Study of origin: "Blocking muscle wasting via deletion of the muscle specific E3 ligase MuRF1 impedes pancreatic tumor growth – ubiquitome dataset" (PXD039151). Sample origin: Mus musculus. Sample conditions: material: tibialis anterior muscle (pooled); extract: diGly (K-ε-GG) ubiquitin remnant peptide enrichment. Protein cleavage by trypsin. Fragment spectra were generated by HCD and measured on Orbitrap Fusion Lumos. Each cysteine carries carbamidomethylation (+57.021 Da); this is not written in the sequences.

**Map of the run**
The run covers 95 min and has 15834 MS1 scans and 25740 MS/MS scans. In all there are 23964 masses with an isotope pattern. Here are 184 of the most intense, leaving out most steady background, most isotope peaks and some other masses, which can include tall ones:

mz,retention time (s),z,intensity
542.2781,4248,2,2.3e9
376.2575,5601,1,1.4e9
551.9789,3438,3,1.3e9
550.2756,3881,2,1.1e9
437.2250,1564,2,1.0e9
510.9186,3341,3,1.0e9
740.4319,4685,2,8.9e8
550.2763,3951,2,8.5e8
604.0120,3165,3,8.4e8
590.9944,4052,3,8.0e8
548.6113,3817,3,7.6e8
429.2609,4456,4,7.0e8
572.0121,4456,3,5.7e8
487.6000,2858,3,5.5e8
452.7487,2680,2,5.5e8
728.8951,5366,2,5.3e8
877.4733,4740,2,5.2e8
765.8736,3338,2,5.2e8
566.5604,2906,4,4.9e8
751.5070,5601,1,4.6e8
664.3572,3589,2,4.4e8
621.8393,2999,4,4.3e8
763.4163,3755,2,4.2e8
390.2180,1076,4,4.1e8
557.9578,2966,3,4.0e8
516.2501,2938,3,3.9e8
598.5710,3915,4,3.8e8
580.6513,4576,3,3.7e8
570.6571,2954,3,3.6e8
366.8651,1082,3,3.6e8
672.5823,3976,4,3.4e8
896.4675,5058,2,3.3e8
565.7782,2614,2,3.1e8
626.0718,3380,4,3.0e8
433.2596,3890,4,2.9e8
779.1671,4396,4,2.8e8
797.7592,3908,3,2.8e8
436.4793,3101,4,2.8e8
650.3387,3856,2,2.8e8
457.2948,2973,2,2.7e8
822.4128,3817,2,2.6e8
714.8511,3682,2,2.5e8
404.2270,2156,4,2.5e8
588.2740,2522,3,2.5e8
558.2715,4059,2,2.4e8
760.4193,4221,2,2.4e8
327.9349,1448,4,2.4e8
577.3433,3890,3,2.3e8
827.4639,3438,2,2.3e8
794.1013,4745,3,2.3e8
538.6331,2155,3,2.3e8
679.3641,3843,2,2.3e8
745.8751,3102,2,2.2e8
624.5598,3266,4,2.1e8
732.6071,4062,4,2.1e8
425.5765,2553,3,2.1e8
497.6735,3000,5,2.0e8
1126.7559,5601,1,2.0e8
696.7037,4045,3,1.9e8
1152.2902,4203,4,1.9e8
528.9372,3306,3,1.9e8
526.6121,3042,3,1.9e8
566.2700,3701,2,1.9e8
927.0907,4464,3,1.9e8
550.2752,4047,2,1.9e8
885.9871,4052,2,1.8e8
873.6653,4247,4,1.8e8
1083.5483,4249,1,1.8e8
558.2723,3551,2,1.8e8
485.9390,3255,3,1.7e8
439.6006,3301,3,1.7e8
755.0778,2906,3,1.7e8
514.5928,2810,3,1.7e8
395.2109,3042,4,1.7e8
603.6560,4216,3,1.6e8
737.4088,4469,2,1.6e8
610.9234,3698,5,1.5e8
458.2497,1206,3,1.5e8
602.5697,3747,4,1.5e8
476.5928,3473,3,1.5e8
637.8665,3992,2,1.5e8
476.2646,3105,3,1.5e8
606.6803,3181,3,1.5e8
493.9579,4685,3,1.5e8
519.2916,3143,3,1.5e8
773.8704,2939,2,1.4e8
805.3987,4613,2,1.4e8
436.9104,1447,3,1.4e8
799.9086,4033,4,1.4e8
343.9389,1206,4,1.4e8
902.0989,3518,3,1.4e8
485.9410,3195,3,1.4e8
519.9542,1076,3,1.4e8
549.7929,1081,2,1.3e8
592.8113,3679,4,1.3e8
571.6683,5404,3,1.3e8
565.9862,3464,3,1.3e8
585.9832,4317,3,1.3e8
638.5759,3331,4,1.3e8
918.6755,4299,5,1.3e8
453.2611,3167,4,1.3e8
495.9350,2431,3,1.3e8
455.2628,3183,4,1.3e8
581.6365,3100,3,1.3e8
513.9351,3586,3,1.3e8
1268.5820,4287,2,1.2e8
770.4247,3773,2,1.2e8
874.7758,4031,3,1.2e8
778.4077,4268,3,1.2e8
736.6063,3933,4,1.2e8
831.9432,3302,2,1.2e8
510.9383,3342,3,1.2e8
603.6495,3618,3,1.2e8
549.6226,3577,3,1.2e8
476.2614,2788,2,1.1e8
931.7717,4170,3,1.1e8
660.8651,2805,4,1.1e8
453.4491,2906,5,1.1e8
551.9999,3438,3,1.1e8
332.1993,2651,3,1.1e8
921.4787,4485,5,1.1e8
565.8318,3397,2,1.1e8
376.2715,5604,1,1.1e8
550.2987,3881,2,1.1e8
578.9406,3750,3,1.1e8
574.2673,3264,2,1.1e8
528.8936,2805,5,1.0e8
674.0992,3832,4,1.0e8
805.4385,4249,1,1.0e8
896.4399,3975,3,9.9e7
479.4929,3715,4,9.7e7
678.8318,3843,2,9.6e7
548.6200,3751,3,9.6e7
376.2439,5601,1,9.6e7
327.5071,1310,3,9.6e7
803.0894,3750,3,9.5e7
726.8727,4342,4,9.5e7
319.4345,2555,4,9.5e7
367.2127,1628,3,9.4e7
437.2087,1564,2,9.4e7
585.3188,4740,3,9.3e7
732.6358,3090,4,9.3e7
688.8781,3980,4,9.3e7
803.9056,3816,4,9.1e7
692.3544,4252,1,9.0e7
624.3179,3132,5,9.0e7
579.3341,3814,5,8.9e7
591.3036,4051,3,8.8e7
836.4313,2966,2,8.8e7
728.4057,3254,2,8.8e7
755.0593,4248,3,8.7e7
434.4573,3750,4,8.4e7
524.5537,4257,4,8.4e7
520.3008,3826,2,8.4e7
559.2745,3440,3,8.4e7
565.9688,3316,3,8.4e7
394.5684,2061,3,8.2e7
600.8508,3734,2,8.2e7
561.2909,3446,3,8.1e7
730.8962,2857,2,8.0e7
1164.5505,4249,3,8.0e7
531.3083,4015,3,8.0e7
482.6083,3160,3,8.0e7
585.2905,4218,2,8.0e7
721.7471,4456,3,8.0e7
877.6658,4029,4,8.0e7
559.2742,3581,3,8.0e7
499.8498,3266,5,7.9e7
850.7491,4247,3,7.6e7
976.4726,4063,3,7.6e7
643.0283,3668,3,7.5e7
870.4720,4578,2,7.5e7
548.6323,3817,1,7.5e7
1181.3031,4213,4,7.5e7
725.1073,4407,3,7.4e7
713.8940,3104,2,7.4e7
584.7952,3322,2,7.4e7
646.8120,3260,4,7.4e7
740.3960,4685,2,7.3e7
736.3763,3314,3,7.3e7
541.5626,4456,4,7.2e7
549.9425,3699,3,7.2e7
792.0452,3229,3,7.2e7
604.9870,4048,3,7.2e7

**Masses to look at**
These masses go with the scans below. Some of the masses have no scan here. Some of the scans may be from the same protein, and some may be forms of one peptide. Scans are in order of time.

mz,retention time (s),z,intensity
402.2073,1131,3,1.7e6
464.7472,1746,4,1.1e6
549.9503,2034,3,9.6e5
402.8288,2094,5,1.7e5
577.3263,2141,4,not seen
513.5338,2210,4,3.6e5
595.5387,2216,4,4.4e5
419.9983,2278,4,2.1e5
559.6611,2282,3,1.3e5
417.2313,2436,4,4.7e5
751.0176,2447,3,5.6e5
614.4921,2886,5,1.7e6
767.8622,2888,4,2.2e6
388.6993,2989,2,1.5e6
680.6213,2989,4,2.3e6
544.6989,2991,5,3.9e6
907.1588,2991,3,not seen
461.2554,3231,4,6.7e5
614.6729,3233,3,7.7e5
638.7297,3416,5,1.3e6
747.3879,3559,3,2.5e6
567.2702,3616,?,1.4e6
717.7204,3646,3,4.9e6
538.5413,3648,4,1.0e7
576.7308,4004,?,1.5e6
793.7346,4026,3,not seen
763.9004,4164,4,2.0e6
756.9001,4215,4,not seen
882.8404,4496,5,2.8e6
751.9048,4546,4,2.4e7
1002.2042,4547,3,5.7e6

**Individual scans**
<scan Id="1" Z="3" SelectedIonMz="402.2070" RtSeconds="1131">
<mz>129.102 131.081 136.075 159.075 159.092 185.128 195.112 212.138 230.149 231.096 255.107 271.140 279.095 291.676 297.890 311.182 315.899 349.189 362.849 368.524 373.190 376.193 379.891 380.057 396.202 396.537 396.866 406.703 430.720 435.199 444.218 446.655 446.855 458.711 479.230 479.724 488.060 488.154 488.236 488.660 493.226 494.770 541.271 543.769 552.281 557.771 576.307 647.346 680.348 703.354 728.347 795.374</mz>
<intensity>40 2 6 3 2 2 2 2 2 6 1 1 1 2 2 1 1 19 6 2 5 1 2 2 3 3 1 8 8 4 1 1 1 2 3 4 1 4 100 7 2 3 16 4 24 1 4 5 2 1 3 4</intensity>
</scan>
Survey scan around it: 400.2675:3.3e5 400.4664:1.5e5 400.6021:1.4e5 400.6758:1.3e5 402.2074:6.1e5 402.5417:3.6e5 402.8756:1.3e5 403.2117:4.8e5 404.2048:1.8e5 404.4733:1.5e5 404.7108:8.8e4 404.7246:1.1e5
Peak labels:
mz,ion
231.096,y2 +PD
444.218,y4 +GR
541.271,y5 +P
271.140,y5++
349.189,y6++ +R
406.703,y7++ +D
488.236,y8++ +Y
552.281,y9++ +K
368.524,y9+++
230.149,b2 +TK
680.348,y6-NH3
795.374,y7-NH3
479.230,y8-H2O++
479.724,y8-NH3++
543.769,y9-NH3++
212.138,b2-H2O
396.202,precursor-H2O+++
279.095,int. YD
311.182,int. RPG
435.199,int. YDR
136.075,Y immonium
396.537,precursor-H2O+++ isotope
Putative peptide: TKYDRPGRPD
ID confidence: 99%

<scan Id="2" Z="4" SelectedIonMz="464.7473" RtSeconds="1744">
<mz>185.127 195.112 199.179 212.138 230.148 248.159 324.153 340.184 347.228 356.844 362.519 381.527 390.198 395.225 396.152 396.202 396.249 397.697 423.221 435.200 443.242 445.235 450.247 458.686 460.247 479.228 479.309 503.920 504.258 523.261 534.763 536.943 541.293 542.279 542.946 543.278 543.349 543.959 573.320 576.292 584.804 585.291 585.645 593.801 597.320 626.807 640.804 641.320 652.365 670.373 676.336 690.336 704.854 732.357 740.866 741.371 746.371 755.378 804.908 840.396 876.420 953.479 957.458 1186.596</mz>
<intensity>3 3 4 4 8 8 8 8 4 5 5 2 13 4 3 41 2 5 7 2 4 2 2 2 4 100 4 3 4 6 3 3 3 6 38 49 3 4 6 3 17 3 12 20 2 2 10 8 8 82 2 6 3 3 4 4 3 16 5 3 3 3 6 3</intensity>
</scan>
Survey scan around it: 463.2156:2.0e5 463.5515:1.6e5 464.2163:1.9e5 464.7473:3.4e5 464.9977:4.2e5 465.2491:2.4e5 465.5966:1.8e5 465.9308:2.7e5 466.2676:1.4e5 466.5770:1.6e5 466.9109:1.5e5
Peak labels:
mz,ion
248.159,y2 +TK
347.228,y3 +V
573.320,y5 +PE
670.373,y6 +P
450.247,y12+++
542.946,y14+++ +YD
585.645,y15+++ +K
230.148,b2 +TK
1186.596,b10
593.801,b10++
396.202,b10+++
755.378,b13++ +PPE
503.920,b13+++
804.908,b14++ +V
536.943,b14+++
652.365,y6-H2O
212.138,b2-H2O
584.804,b10-H2O++
585.291,b10-NH3++
746.371,b13-H2O++
460.247,precursor-H2O++++
195.112,int. PP
324.153,int. PPE
423.221,int. PPEV
435.200,int. YDR
523.261,int. PGRPD
504.258,b13+++ isotope
543.278,y14+++ isotope
Putative peptide: TKYDRPGRPDPPEVTK
ID confidence: 90%

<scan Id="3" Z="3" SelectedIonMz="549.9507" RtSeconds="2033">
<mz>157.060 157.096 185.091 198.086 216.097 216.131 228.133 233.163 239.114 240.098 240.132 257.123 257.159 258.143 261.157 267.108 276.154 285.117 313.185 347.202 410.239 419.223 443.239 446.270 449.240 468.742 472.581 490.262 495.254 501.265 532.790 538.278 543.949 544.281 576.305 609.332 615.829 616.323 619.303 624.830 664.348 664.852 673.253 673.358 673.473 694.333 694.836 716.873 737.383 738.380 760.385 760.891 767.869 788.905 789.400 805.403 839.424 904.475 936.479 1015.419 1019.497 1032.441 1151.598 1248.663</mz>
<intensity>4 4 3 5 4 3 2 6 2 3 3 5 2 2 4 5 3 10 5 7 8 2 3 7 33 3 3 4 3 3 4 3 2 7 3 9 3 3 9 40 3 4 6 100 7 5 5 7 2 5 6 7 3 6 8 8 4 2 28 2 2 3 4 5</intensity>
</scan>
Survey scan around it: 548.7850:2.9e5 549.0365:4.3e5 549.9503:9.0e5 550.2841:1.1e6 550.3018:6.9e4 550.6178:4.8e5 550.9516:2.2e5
Peak labels:
mz,ion
347.202,y3 +TAR
446.270,y4 +V
609.332,y5 +Y
738.380,y6 +E
839.424,y7 +T
936.479,y8 +P
468.742,y8++
532.790,y9++ +K
1151.598,y10 +S
576.305,y10++
1248.663,y11 +P
624.830,y11++
673.358,y12++ +P
716.873,y13++ +S
760.385,y14++ +S
788.905,y15++ +G
216.097,b3 +AGS
615.829,y11-H2O++
616.323,y11-NH3++
664.348,y12-H2O++
664.852,y12-NH3++
198.086,b3-H2O
285.117,b4-H2O
543.949,precursor-H2O+++
157.096,int. SP-CO
185.091,int. SP
313.185,int. PSK
410.239,int. PPSK
760.891,y14++ isotope
789.400,y15++ isotope
Putative peptide: AGSSPPSKPTEYVTAR
ID confidence: 99%

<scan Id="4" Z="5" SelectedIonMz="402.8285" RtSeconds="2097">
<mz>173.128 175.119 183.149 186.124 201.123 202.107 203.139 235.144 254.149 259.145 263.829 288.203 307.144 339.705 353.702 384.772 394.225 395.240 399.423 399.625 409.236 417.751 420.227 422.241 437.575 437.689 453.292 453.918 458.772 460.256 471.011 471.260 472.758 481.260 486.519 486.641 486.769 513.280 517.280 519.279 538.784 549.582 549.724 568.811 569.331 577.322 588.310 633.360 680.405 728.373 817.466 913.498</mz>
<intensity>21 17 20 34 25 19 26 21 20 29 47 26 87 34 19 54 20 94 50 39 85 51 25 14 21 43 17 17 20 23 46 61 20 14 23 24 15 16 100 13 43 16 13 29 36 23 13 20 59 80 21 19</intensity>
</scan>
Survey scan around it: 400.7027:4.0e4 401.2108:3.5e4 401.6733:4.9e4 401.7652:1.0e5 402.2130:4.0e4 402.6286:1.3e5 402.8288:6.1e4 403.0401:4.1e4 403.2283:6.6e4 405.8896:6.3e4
Peak labels:
mz,ion
307.144,y2 +CK
420.227,y3 +I
517.280,y4 +P
259.145,y4++
728.373,y6 +PN
913.498,y8 +GK
538.784,y9++ +Y
588.310,y10++ +V
417.751,b7++
577.322,b10++ +VYG
202.107,y3-NH3++
680.405,b6-NH3
817.466,b7-NH3
409.236,b7-NH3++
458.772,b8-NH3++
568.811,b10-NH3++
186.124,int. GK
422.241,int. PNPI
Putative peptide: KLRVEAHVYGKPNPICK with an M+1 precursor
ID confidence: 99%

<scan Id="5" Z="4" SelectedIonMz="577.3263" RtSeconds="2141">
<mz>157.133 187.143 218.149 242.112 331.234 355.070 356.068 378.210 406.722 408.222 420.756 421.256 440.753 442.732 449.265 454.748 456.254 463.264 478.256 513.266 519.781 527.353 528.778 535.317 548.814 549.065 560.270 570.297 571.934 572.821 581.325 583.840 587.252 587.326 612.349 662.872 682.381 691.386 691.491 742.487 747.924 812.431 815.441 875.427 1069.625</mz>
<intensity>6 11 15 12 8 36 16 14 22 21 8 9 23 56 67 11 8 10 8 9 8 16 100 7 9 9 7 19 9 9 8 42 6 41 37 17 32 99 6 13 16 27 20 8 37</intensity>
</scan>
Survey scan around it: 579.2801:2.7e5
Peak labels:
mz,ion
218.149,y2 +AK
331.234,y3 +I
527.353,y5 +PV
742.487,y7 +SK
1069.625,y10 +PTE
535.317,y10++
583.840,y11++ +P
612.349,y12++ +G
662.872,y13++ +T
691.386,y14++ +G
747.924,y15++ +I
456.254,b4
570.297,b5 +N
812.431,b6 +K[+114.0429]
406.722,b6++
463.264,b7++ +I
682.381,y14-H2O++
454.748,b7-NH3++
572.821,precursor-H2O++++
Putative peptide: VRAENK[+114.0429]IGTGPPTESKPVIAK
ID confidence: 99%

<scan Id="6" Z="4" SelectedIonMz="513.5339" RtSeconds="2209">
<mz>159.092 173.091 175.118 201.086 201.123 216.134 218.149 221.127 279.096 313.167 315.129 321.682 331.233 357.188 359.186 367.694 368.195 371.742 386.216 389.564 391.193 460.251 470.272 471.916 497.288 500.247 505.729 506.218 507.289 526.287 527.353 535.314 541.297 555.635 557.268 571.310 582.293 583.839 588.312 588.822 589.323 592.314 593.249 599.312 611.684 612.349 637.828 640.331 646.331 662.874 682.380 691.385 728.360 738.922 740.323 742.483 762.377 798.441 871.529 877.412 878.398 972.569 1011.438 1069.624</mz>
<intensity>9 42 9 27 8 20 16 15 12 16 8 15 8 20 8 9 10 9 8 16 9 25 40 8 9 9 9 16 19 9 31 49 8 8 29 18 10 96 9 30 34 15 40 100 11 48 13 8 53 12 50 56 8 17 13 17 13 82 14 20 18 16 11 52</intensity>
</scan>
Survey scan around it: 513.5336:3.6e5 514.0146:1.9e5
Compared with scan 5, the neutral mass is about 255.17 Da lighter. Shared peaks include that scan's y5, y7, y10, y10++, y11++, y12++, y13++ and y14++. Shifted by that mass: scan 5's b4 to 201.086 (b2 here), b5 to 315.129 (b3 here), b6 to 557.268 (b4 here).
Peak labels:
mz,ion
218.149,y2 +AK
331.233,y3 +I
527.353,y5 +PV
742.483,y7 +SK
371.742,y7++
871.529,y8 +E
972.569,y9 +T
1069.624,y10 +P
535.314,y10++
583.839,y11++ +P
389.564,y11+++
612.349,y12++ +G
662.874,y13++ +T
691.385,y14++ +G
201.086,b2 +AE
315.129,b3 +N
557.268,b4 +K[+114.0429]
201.123,y2-NH3
682.380,y14-H2O++
738.922,y15-H2O++
582.293,b11-NH3++
173.091,a2
216.134,int. SK
357.188,int. NK[+114.0429]
470.272,int. NK[+114.0429]I
599.312,int. ENK[+114.0429]I
640.331,int. PPTESK
Putative peptide: AENK[+114.0429]IGTGPPTESKPVIAK
ID confidence: 99%

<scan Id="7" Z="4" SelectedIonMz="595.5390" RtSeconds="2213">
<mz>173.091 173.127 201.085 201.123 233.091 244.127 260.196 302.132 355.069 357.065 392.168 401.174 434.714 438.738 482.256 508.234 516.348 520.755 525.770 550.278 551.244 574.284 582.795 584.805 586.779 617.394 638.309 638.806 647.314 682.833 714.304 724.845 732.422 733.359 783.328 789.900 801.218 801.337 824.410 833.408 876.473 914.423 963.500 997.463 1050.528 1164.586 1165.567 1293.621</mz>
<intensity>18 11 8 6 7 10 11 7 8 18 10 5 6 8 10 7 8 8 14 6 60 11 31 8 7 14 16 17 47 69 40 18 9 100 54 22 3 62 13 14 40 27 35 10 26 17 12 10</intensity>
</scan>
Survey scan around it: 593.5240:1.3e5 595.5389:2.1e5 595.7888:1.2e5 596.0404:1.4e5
Peak labels:
mz,ion
260.196,y2 +IK
516.348,y4 +QK
617.394,y5 +T
732.422,y6 +D
876.473,y8 +GS
438.738,y8++
963.500,y9 +S
482.256,y9++
1050.528,y10 +S
525.770,y10++
1164.586,y11 +N
582.795,y11++
1293.621,y12 +E
647.314,y12++
682.833,y13++ +A
733.359,y14++ +T
789.900,y15++ +L
833.408,y16++ +S
244.127,b2 +KD
551.244,b5 +SGY
714.304,b6 +Y
801.337,b7 +S
401.174,b7++
914.423,b8 +L
508.234,b9++ +T
574.284,y11-NH3++
638.309,y12-H2O++
638.806,y12-NH3++
724.845,y14-NH3++
824.410,y16-H2O++
783.328,b7-H2O
392.168,b7-H2O++
997.463,b9-H2O
173.091,int. TA
173.127,int. SL-CO
201.085,int. AE
201.123,int. SL
302.132,int. TAE
Putative peptide: KDSGYYSLTAENSSGSDTQKIK
ID confidence: 99%

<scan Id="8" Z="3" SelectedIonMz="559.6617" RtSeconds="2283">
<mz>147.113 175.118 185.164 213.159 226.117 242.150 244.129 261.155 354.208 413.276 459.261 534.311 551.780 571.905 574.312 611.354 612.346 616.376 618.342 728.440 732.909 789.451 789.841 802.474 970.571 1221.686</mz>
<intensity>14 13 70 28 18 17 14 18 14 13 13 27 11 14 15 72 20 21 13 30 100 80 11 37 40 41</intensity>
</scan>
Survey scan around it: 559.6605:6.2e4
Peak labels:
mz,ion
147.113,y1 +K
261.155,y2 +N
616.376,y4 +K[+114.0429]I
802.474,y6 +SV
970.571,y8 +PA
534.311,y9++ +P
1221.686,y11 +PG
611.354,y11++
732.909,y13++ +DK
789.451,y14++ +L
213.159,b2 +VL
354.208,b7++
244.129,y2-NH3
185.164,a2
Putative peptide: VLDKPGPPASVK[+114.0429]INK
ID confidence: 99%

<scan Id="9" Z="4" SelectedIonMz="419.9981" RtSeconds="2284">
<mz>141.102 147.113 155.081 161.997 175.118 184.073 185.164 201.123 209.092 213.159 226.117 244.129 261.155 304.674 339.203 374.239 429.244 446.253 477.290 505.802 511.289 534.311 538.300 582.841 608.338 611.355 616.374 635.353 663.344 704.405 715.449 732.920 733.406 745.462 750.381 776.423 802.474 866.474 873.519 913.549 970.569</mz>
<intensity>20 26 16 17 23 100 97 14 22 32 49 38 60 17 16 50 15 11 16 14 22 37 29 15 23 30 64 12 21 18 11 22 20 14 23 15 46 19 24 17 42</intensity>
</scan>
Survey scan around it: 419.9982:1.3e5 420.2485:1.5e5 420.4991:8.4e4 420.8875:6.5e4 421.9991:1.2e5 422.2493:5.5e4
The same neutral mass as scan 8, in a different charge state and at about the same time. Shared peaks include that scan's y1, y2, y4, y6, y8, y9++, y11++ and y13++.
Peak labels:
mz,ion
147.113,y1 +K
261.155,y2 +N
374.239,y3 +I
616.374,y4 +K[+114.0429]
715.449,y5 +V
802.474,y6 +S
873.519,y7 +A
970.569,y8 +P
534.311,y9++ +P
611.355,y11++ +PG
732.920,y13++ +DK
213.159,b2 +VL
244.129,y2-NH3
429.244,b9-H2O++
185.164,a2
155.081,int. PG
Putative peptide: VLDKPGPPASVK[+114.0429]INK
ID confidence: 99%

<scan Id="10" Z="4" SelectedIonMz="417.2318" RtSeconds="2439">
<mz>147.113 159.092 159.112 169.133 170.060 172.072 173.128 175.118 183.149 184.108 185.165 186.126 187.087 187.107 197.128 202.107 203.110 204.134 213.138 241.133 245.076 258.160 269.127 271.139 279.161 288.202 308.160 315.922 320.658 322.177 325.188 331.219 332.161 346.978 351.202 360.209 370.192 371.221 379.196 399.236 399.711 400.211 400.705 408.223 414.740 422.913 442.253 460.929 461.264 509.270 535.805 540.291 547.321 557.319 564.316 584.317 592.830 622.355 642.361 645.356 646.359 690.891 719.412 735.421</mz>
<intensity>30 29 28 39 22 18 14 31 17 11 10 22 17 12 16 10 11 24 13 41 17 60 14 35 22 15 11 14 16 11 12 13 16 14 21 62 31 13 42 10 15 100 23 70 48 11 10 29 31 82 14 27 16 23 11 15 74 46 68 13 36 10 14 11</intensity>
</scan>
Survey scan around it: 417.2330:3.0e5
Peak labels:
mz,ion
175.118,y1 +R
331.219,y2 +R
557.319,y4 +PE
279.161,y4++
371.221,y6++ +AI
414.740,y7++ +S
535.805,y8++ +K[+114.0429]
592.830,y9++ +N
642.361,y10++ +V
690.891,y11++ +P
460.929,y11+++
442.253,y3-H2O
540.291,y4-NH3
584.317,y9-NH3++
258.160,a2
159.092,W immonium
461.264,y11+++ isotope
Putative peptide: WVPVNK[+114.0429]SAIPERR
ID confidence: 90%

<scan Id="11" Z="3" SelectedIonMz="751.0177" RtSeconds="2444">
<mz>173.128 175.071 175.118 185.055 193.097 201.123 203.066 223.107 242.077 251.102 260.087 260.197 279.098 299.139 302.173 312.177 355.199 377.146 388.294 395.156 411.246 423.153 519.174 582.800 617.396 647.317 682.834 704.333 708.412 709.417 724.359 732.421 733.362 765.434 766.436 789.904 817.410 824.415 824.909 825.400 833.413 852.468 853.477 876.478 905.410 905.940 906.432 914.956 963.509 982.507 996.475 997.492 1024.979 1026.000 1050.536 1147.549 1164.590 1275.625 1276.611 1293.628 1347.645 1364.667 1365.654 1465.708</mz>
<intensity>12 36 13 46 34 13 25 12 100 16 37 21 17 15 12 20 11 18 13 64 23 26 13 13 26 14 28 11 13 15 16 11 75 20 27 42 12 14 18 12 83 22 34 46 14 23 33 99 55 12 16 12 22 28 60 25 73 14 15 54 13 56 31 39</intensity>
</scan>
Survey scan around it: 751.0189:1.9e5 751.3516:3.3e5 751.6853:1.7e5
Compared with scan 7, this peptide measures about 128.10 Da lighter. Shared peaks include scan 7's y11, y11++, y12, y12++, y13++, y14++, y15++ and y16++. Shifted by that mass: scan 7's b5 to 423.153 (b4 here).
Peak labels:
mz,ion
260.197,y2 +IK
388.294,y3 +K
617.396,y5 +TQ
732.421,y6 +D
876.478,y8 +GS
963.509,y9 +S
1050.536,y10 +S
1164.590,y11 +N
582.800,y11++
1293.628,y12 +E
647.317,y12++
1364.667,y13 +A
682.834,y13++
1465.708,y14 +T
733.362,y14++
789.904,y15++ +L
833.413,y16++ +S
914.956,y17++ +Y
996.475,y18++ +Y
1024.979,y19++ +G
203.066,b2 +DS
260.087,b3 +G
423.153,b4 +Y
1147.549,y11-NH3
1275.625,y12-H2O
1276.611,y12-NH3
1347.645,y13-NH3
724.359,y14-H2O++
824.415,y16-H2O++
824.909,y16-NH3++
905.940,y17-H2O++
906.432,y17-NH3++
185.055,b2-H2O
242.077,b3-H2O
175.071,a2
395.156,a4
173.128,int. SL-CO
201.123,int. SL
223.107,int. YS-CO
251.102,int. YS
302.173,int. SLT
Putative peptide: DSGYYSLTAENSSGSDTQKIK
ID confidence: 99%

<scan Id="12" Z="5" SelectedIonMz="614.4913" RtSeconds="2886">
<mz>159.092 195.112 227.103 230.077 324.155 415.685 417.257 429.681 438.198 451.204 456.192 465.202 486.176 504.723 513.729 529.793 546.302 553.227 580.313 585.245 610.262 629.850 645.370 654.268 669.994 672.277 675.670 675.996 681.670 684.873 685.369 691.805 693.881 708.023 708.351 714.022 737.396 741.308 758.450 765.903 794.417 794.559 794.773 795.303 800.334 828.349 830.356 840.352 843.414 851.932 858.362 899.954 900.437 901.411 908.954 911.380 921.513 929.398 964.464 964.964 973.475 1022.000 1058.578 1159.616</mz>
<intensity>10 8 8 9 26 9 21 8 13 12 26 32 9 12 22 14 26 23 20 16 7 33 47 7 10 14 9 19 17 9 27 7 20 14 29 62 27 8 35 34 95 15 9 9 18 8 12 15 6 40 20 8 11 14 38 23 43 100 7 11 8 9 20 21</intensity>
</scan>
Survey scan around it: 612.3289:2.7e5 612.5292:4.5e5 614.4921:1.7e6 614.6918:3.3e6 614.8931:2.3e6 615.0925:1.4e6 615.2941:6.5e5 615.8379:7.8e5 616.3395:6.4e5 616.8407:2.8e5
Peak labels:
mz,ion
417.257,y2 +K[+114.0429]R
546.302,y3 +E
645.370,y4 +V
758.450,y5 +I
921.513,y6 +Y
1058.578,y7 +H
529.793,y7++
1159.616,y8 +T
580.313,y8++
629.850,y9++ +V
693.881,y10++ +Q
737.396,y11++ +S
765.903,y12++ +G
794.417,y13++ +G
851.932,y14++ +D
908.954,y15++ +N
973.475,y16++ +E
1022.000,y17++ +P
681.670,y17+++
714.022,y18+++ +P
486.176,b4
585.245,b5 +V
672.277,b6 +S
858.362,b7 +W
429.681,b7++
929.398,b8 +A
465.202,b8++
513.729,b9++ +P
741.308,b13++
684.873,y10-H2O++
685.369,y10-NH3++
843.414,y14-NH3++
899.954,y15-H2O++
900.437,y15-NH3++
964.464,y16-H2O++
964.964,y16-NH3++
654.268,b6-H2O
840.352,b7-H2O
911.380,b8-H2O
456.192,b8-H2O++
504.723,b9-H2O++
195.112,int. PP
227.103,int. PE
230.077,int. ND
324.155,int. PPE
438.198,int. PPEN
553.227,int. PPEND
159.092,W immonium
Putative peptide: TSCHVSWAPPENDGGSQVTHYIVEK[+114.0429]R
ID confidence: 99%

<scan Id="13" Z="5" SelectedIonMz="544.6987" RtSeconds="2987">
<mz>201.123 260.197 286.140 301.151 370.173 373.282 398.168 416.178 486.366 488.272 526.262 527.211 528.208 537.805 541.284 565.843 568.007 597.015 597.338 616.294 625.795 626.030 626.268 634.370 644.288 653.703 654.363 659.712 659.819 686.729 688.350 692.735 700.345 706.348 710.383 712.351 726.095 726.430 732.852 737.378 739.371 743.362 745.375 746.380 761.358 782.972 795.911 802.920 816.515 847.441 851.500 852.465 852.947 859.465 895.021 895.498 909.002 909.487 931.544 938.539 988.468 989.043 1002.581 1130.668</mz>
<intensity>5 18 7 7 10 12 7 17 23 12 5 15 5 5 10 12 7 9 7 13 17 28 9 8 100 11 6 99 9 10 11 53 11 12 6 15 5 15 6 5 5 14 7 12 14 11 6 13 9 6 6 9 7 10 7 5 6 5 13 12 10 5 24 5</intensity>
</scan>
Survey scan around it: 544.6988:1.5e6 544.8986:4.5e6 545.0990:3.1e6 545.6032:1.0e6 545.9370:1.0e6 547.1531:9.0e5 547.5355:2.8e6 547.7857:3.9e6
Peak labels:
mz,ion
260.197,y2 +IK
373.282,y3 +I
486.366,y4 +L
816.515,y8
931.544,y9 +D
1002.581,y10 +A
1130.668,y11 +K
565.843,y11++
634.370,y12++ +H
726.430,y14++ +AI
782.972,y15++ +L
851.500,y16++ +H
568.007,y16+++
895.021,y17++ +S
597.015,y17+++
938.539,y18++ +S
626.030,y18+++
659.712,y19+++ +T
692.735,y20+++ +V
301.151,b3 +KGD
416.178,b4 +D
644.288,b6 +EV
743.362,b7 +V
712.351,b21+++
745.375,b22+++ +V
398.168,b4-H2O
527.211,b5-H2O
626.268,b6-H2O
625.795,b12-H2O++
616.294,a6
541.284,precursor-NH3^5
201.123,int. VT
Putative peptide: KGDDEVVTSSHLAIHKADGSSVLIIK
ID confidence: 99%

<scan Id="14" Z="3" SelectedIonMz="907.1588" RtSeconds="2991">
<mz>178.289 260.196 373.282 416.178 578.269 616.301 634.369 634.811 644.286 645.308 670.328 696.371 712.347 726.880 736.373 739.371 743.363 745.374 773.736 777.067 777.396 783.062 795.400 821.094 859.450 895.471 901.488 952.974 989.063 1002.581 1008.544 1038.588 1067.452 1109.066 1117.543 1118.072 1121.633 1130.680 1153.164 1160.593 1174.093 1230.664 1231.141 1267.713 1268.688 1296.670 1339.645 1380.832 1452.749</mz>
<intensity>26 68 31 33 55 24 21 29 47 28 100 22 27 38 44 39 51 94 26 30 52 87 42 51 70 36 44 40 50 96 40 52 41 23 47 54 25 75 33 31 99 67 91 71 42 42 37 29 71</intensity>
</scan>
The same neutral mass as scan 13, at another charge and at about the same time. Recurring here: that scan's b4, b6, b7, y2, y3, y10, y11 and y12++.
Peak labels:
mz,ion
260.196,y2 +IK
373.282,y3 +I
1002.581,y10
1130.680,y11 +K
1267.713,y12 +H
634.369,y12++
1380.832,y13 +I
989.063,y19++
1038.588,y20++ +V
416.178,b4
644.286,b6 +EV
743.363,b7 +V
578.269,b11++
634.811,b12++ +L
1339.645,b13 +A
670.328,b13++
1452.749,b14 +I
726.880,b14++
795.400,b15++ +H
859.450,b16++ +K
1117.543,b22++
1174.093,b23++ +L
1230.664,b24++ +I
901.488,precursor-NH3+++
Putative peptide: KGDDEVVTSSHLAIHKADGSSVLIIK
ID confidence: 90%

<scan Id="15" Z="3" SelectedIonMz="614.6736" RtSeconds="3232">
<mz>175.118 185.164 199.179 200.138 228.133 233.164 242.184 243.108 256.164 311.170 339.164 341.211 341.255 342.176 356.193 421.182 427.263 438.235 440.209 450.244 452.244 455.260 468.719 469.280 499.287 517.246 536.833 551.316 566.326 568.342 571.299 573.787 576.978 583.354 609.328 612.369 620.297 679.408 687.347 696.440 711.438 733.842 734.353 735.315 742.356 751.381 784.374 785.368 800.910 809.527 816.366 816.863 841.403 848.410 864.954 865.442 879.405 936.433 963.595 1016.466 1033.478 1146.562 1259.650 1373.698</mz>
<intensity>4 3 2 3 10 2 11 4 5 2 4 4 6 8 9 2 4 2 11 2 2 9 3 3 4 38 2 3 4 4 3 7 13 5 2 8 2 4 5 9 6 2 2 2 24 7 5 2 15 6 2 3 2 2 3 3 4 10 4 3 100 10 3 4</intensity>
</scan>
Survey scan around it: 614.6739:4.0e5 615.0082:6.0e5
Peak labels:
mz,ion
175.118,y1 +R
450.244,y3 +QF
742.356,y5 +EY
879.405,y6 +H
440.209,y6++
936.433,y7 +G
468.719,y7++
1033.478,y8 +P
517.246,y8++
1146.562,y9 +L
573.787,y9++
1259.650,y10 +L
1373.698,y11 +N
687.347,y11++
751.381,y12++ +Q
800.910,y13++ +V
864.954,y14++ +K
576.978,y14+++
242.184,b2 +LK
341.255,b3 +V
583.354,b5 +QN
696.440,b6 +L
809.527,b7 +L
963.595,b9 +PG
1016.466,y8-NH3
566.326,b5-NH3
679.408,b6-NH3
200.138,int. VQ-CO
228.133,int. VQ
243.108,int. QN
342.176,int. VQN
356.193,int. QNL
421.182,int. PGHE
455.260,int. VQNL
Putative peptide: LKVQNLLPGHEYQFR
ID confidence: 99%

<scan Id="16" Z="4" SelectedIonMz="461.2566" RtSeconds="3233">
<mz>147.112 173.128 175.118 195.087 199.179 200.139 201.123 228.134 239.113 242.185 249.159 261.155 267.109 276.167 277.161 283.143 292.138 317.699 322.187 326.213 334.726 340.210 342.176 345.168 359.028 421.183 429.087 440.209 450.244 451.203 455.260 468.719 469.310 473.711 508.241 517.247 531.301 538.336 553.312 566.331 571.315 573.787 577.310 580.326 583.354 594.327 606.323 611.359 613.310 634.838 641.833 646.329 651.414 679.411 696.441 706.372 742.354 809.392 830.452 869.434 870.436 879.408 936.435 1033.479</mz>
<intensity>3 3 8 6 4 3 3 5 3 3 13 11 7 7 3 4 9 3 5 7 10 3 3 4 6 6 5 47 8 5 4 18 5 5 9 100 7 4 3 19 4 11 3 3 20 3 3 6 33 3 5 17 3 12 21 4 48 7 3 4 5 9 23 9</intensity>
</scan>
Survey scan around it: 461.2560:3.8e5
The same neutral mass as scan 15, at another charge and at about the same time. Shared peaks include scan 15's y5, y6, y6++, y7, y7++, y8, y8++ and y9++.
Peak labels:
mz,ion
175.118,y1 +R
322.187,y2 +F
450.244,y3 +Q
613.310,y4 +Y
742.354,y5 +E
879.408,y6 +H
440.209,y6++
936.435,y7 +G
468.719,y7++
1033.479,y8 +P
517.247,y8++
345.168,y8+++
573.787,y9++ +L
242.185,b2 +LK
469.310,b4 +VQ
583.354,b5 +N
696.441,b6 +L
508.241,y8-H2O++
566.331,b5-NH3
679.411,b6-NH3
340.210,b6-NH3++
195.087,int. GH
200.139,int. VQ-CO
228.134,int. VQ
239.113,int. HE-CO
267.109,int. HE
292.138,int. PGH
342.176,int. VQN
421.183,int. PGHE
455.260,int. VQNL
Putative peptide: LKVQNLLPGHEYQFR
ID confidence: 99%

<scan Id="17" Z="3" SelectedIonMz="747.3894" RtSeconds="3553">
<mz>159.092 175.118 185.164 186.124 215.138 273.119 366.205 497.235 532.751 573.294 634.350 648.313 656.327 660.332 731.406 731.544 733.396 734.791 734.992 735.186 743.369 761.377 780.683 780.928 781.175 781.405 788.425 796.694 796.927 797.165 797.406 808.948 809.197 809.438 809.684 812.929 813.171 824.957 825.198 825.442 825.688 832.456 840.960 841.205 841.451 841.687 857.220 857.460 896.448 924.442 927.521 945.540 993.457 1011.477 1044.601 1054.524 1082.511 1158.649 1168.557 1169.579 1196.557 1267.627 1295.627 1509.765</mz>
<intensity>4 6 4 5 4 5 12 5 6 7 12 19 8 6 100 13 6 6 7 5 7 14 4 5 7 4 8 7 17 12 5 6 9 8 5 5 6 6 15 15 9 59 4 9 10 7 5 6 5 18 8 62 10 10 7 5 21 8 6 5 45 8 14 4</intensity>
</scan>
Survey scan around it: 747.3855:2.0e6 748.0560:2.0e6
Peak labels:
mz,ion
175.118,y1 +R
634.350,y6
731.406,y7 +P
366.205,y7++
832.456,y8 +T
945.540,y9 +L
1044.601,y10 +V
1158.649,y11 +N
573.294,b4
660.332,b5 +S
761.377,b6 +T
924.442,b7 +Y
1011.477,b8 +S
1082.511,b9 +A
1196.557,b10 +N
1295.627,b11 +V
648.313,b11++
1509.765,b13 +LT
927.521,y9-H2O
825.442,y16-H2O++
743.369,b6-H2O
993.457,b8-H2O
497.235,b8-H2O++
532.751,b9-H2O++
896.448,a7
1168.557,a10
1267.627,a11
215.138,int. LT
273.119,int. SAN
159.092,W immonium
Putative peptide: RMVWSTYSANVLTPSATVTR
ID confidence: 99%

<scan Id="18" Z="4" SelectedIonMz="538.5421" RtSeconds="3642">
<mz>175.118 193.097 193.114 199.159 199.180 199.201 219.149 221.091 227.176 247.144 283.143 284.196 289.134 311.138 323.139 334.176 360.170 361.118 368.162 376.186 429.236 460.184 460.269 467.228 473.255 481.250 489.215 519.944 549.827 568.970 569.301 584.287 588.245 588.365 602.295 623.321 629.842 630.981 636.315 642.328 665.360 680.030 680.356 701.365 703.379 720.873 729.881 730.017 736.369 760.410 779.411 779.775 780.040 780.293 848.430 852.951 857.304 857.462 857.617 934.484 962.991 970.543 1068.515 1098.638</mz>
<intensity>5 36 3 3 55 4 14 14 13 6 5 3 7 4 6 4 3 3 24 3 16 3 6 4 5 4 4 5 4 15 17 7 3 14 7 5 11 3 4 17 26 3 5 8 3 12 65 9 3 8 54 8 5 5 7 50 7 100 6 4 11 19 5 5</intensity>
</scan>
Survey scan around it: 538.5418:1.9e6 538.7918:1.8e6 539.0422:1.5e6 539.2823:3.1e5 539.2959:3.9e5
Peak labels:
mz,ion
175.118,y1 +R
460.269,y3 +WV
588.365,y4 +K
703.379,y5 +D
760.410,y6 +G
857.462,y7 +P
429.236,y7++
970.543,y8 +L
1098.638,y9 +K
549.827,y9++
629.842,y10++ +C
665.360,y11++ +A
729.881,y12++ +E
779.411,y13++ +V
519.944,y13+++
852.951,y14++ +F
568.970,y14+++
934.484,y15++ +Y
623.321,y15+++
962.991,y16++ +G
642.328,y16+++
680.030,y17+++ +I
227.176,b2 +II
284.196,b3 +G
720.873,y12-H2O++
199.180,a2
193.097,int. GY-CO
219.149,int. FV-CO
221.091,int. GY
247.144,int. FV
283.143,int. YF-CO
289.134,int. CK
311.138,int. YF
334.176,int. IGY
360.170,int. ACK
361.118,int. EAC
368.162,int. GYF
376.186,int. FVE
460.184,int. VEAC
467.228,int. GYFV
473.255,int. ACKL
489.215,int. EACK
584.287,int. PGDKW
569.301,y14+++ isotope
Putative peptide: IIGYFVEACKLPGDKWVR
ID confidence: 99%

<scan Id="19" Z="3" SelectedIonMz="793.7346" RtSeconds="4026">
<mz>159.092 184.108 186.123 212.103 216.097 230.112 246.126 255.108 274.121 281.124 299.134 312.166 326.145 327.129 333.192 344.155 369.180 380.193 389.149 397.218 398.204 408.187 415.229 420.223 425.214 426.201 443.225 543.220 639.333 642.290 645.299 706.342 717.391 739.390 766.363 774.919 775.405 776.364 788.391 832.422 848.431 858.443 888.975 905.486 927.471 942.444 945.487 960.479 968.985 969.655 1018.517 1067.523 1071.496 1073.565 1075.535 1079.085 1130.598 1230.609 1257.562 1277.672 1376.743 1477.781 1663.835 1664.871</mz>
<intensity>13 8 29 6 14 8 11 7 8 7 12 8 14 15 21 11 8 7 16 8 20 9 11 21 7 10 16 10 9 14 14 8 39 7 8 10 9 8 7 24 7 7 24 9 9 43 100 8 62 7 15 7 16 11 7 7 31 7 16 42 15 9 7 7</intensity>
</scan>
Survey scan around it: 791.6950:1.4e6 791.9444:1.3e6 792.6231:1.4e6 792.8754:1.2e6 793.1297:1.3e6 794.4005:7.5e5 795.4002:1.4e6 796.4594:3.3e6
Peak labels:
mz,ion
333.192,y2 +WK
420.223,y3 +S
717.391,y6 +PTV
848.431,y7 +M
945.487,y8 +P
1073.565,y9 +K
1130.598,y10 +G
1277.672,y11 +F
639.333,y11++
1376.743,y12 +V
1477.781,y13 +T
739.390,y13++
774.919,y14++ +A
1663.835,y15 +D
832.422,y15++
888.975,y16++ +L
968.985,y17++ +C
1018.517,y18++ +V
1075.535,y19++ +N
230.112,b3 +AGT
344.155,b4 +N
443.225,b5 +V
927.471,y8-H2O
960.479,y17-NH3++
212.103,b3-H2O
326.145,b4-H2O
327.129,b4-NH3
425.214,b5-H2O
426.201,b5-NH3
415.229,a5
186.123,int. GK
216.097,int. TN
246.126,int. CL-CO
274.121,int. CL
389.149,int. CLD
159.092,W immonium
Putative peptide: AGTNVCLDATVFGKPMPTVSWK
ID confidence: 99%

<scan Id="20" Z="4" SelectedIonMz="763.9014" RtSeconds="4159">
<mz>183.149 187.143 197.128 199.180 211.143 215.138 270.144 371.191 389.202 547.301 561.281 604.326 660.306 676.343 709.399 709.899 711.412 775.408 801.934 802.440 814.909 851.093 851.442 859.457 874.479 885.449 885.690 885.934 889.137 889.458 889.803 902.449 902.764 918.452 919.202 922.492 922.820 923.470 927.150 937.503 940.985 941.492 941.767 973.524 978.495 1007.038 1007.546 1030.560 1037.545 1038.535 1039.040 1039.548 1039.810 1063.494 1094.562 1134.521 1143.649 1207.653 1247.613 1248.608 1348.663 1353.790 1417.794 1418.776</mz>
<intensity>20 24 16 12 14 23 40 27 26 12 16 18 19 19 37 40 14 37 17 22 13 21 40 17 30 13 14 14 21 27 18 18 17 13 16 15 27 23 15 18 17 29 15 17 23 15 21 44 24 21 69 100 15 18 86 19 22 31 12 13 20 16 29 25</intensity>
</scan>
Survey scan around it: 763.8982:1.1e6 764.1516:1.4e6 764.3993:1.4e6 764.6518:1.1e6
Peak labels:
mz,ion
547.301,y4
676.343,y5 +E
775.408,y6 +V
874.479,y7 +V
1037.545,y8 +Y
1094.562,y9 +G
1207.653,y10 +I
604.326,y10++
1417.794,y12 +PI
709.399,y12++
801.934,y15++ +GGA
859.457,y16++ +D
940.985,y17++ +Y
1039.040,y19++ +PV
851.093,y23+++
922.492,y25+++ +TL
389.202,b4
923.470,b18++
711.412,y6-CH4SO
1030.560,y9-CH4SO
1143.649,y10-CH4SO
1353.790,y12-CH4SO
1007.038,y19-CH4SO++
270.144,b3-H2O
371.191,b4-H2O
709.899,y12++ isotope
802.440,y15++ isotope
922.820,y25+++ isotope
941.492,y17++ isotope
1007.546,y19-CH4SO++ isotope
1039.548,y19++ isotope
Putative peptide: SSITLAW[+31.9898]GKPVYDGGAPIIGYVVEM[+15.9949]RPK
ID confidence: 65%
Could also be: SSITLAW[+31.9898]GKPVYDGGAPIIGYVVEMRP[+15.9949]K (20%)
The peaks do not settle the modification site.

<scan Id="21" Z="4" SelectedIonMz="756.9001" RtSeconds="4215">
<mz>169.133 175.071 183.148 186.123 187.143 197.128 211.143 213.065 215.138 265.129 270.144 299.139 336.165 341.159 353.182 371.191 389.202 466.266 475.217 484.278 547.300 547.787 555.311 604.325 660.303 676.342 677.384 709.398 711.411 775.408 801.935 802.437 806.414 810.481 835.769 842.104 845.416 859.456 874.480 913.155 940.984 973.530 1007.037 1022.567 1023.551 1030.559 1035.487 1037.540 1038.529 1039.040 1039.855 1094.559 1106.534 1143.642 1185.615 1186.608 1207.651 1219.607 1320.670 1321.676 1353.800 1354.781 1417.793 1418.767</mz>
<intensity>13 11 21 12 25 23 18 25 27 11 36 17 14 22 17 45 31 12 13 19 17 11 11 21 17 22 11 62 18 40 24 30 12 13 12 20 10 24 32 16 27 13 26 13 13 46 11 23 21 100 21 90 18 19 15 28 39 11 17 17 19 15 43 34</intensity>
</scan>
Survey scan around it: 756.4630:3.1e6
Peak labels:
mz,ion
547.300,y4
676.342,y5 +E
775.408,y6 +V
874.480,y7 +V
1037.540,y8 +Y
1094.559,y9 +G
547.787,y9++
1207.651,y10 +I
604.325,y10++
1417.793,y12 +PI
709.398,y12++
801.935,y15++ +GGA
859.456,y16++ +D
940.984,y17++ +Y
1039.040,y19++ +PV
913.155,y25+++
175.071,b2 +SS
389.202,b4 +IT
711.411,y6-CH4SO
810.481,y7-CH4SO
1030.559,y9-CH4SO
1143.642,y10-CH4SO
1007.037,y19-CH4SO++
270.144,b3-H2O
371.191,b4-H2O
484.278,b5-H2O
555.311,b6-H2O
169.133,int. PV-CO
183.148,int. PI-CO
186.123,int. GK
187.143,int. IT-CO
197.128,int. PV
211.143,int. PI
215.138,int. IT
475.217,int. PVYD
802.437,y15++ isotope
Putative peptide: SSITLAW[+3.9949]GKPVYDGGAPIIGYVVEM[+15.9949]RPK
ID confidence: 65%
Could also be: SSITLAW[+3.9949]GKPVYDGGAPIIGYVVEMRP[+15.9949]K (20%)
The peaks do not settle the modification site.

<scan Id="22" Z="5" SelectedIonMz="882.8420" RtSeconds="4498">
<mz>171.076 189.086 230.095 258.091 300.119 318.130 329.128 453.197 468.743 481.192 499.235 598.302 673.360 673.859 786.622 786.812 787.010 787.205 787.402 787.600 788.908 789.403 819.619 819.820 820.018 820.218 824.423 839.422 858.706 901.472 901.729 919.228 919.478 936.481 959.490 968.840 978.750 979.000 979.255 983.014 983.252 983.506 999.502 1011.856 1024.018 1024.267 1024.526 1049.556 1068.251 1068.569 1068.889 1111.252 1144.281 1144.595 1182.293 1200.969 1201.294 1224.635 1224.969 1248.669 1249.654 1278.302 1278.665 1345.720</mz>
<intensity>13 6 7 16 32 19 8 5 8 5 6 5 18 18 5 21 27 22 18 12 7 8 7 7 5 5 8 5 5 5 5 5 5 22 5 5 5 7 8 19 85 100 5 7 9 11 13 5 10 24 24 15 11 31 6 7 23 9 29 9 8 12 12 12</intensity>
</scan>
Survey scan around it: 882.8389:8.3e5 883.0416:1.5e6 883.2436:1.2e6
Peak labels:
mz,ion
839.422,y7
936.481,y8 +P
468.743,y8++
1248.669,y11 +PSK
1345.720,y12 +P
673.360,y12++
788.908,y15++ +GSS
824.423,y16++ +A
1111.252,y30+++
1144.281,y31+++ +V
1200.969,y33+++ +GL
1224.635,y34+++ +A
189.086,b2 +ST
318.130,b3 +E
481.192,b4 +Y
171.076,b2-H2O
300.119,b3-H2O
453.197,a4
329.128,int. PCA
499.235,int. PCAGL
598.302,int. PCAGLV
673.859,y12++ isotope
789.403,y15++ isotope
1201.294,y33+++ isotope
1224.969,y34+++ isotope
Putative peptide: STEYPCAGLVEGLEYSFRIYALNKAGSSPPSKPTEYVTAR with an M+1 precursor
ID confidence: 85%

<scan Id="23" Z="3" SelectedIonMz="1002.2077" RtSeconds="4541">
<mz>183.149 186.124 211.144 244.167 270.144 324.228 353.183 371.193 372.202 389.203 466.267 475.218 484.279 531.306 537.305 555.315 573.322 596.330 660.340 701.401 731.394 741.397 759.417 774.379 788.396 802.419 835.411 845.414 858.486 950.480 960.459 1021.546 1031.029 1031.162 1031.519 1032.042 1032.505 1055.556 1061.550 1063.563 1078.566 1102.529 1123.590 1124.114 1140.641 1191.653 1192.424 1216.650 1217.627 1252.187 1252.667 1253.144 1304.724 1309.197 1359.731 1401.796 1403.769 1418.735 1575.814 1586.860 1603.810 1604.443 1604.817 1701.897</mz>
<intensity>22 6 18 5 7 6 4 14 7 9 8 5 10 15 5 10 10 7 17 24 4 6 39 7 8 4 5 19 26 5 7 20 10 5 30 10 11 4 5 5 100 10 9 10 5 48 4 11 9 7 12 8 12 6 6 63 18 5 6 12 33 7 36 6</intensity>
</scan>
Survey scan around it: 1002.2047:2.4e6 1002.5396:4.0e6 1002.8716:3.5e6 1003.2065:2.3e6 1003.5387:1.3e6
Peak labels:
mz,ion
244.167,y2 +PK
531.306,y4 +MR
660.340,y5 +E
858.486,y7 +VV
1021.546,y8 +Y
1078.566,y9 +G
1191.653,y10 +I
596.330,y10++
1304.724,y11 +I
1401.796,y12 +P
701.401,y12++
1586.860,y15 +GGA
1701.897,y16 +D
1031.029,y19++ +PVY
1216.650,y22++ +WGK
389.203,b4
573.322,b6 +LA
759.417,b7 +W
1140.641,b11
1418.735,b13 +YD
1603.810,b16 +GGA
802.419,b16++
1123.590,b22++
1061.550,y9-NH3
270.144,b3-H2O
371.193,b4-H2O
484.279,b5-H2O
555.315,b6-H2O
741.397,b7-H2O
1575.814,a16
183.149,int. PI-CO
186.124,int. GK
211.144,int. PI
324.228,int. PII
372.202,int. WGK
475.218,int. PVYD
1604.817,b16 isotope
Putative peptide: SSITLAWGKPVYDGGAPIIGYVVEMRPK
ID confidence: 99%

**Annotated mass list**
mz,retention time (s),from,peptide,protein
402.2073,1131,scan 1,TKYDRPGRPD,Ttn
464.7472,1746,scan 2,TKYDRPGRPDPPEVTK,Ttn
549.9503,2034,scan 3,AGSSPPSKPTEYVTAR,Ttn
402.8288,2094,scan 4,KLRVEAHVYGKPNPICK with an M+1 precursor,Ttn
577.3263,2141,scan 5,VRAENK[+114.0429]IGTGPPTESKPVIAK,Ttn
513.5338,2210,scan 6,AENK[+114.0429]IGTGPPTESKPVIAK,Ttn
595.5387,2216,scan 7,KDSGYYSLTAENSSGSDTQKIK,Ttn
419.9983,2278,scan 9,VLDKPGPPASVK[+114.0429]INK,Ttn
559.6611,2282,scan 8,VLDKPGPPASVK[+114.0429]INK,Ttn
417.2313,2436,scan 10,WVPVNK[+114.0429]SAIPERR,Ttn
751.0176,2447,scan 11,DSGYYSLTAENSSGSDTQKIK,Ttn
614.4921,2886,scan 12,TSCHVSWAPPENDGGSQVTHYIVEK[+114.0429]R,Ttn
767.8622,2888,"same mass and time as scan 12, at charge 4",TSCHVSWAPPENDGGSQVTHYIVEK[+114.0429]R,Ttn
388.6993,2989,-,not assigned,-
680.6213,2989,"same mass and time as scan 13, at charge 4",KGDDEVVTSSHLAIHKADGSSVLIIK,Ttn
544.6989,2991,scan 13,KGDDEVVTSSHLAIHKADGSSVLIIK,Ttn
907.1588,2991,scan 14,KGDDEVVTSSHLAIHKADGSSVLIIK,Ttn
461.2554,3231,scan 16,LKVQNLLPGHEYQFR,Ttn
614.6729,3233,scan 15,LKVQNLLPGHEYQFR,Ttn
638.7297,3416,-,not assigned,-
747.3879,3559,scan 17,RMVWSTYSANVLTPSATVTR,Ttn
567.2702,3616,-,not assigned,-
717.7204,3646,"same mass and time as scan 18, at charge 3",IIGYFVEACKLPGDKWVR,Ttn
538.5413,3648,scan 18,IIGYFVEACKLPGDKWVR,Ttn
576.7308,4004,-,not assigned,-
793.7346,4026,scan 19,AGTNVCLDATVFGKPMPTVSWK,Ttn
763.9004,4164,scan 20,SSITLAW[+31.9898]GKPVYDGGAPIIGYVVEM[+15.9949]RPK (site uncertain),Ttn
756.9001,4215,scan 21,SSITLAW[+3.9949]GKPVYDGGAPIIGYVVEM[+15.9949]RPK (site uncertain),Ttn
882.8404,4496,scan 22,STEYPCAGLVEGLEYSFRIYALNKAGSSPPSKPTEYVTAR with an M+1 precursor,Ttn
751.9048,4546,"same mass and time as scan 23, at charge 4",SSITLAWGKPVYDGGAPIIGYVVEMRPK,Ttn
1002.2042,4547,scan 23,SSITLAWGKPVYDGGAPIIGYVVEMRPK,Ttn

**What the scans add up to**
- Scans 1, 2, 3, 4, 5, 6, 7, 8, 9, 10, 11, 12, 13, 14, 15, 16, 17, 18, 19, 20, 21, 22 and 23: 18 peptides of Titin (Ttn, A2ASS6). These scans cover residues 20129-20148, 20159-20195, 20231-20258, 20300-20327, 20502-20527, 20704-20720, 20723-20748, 20753-20774, 20937-20976, 21010-21027, 21098-21119 and 21174-21188 of its 35213 residues.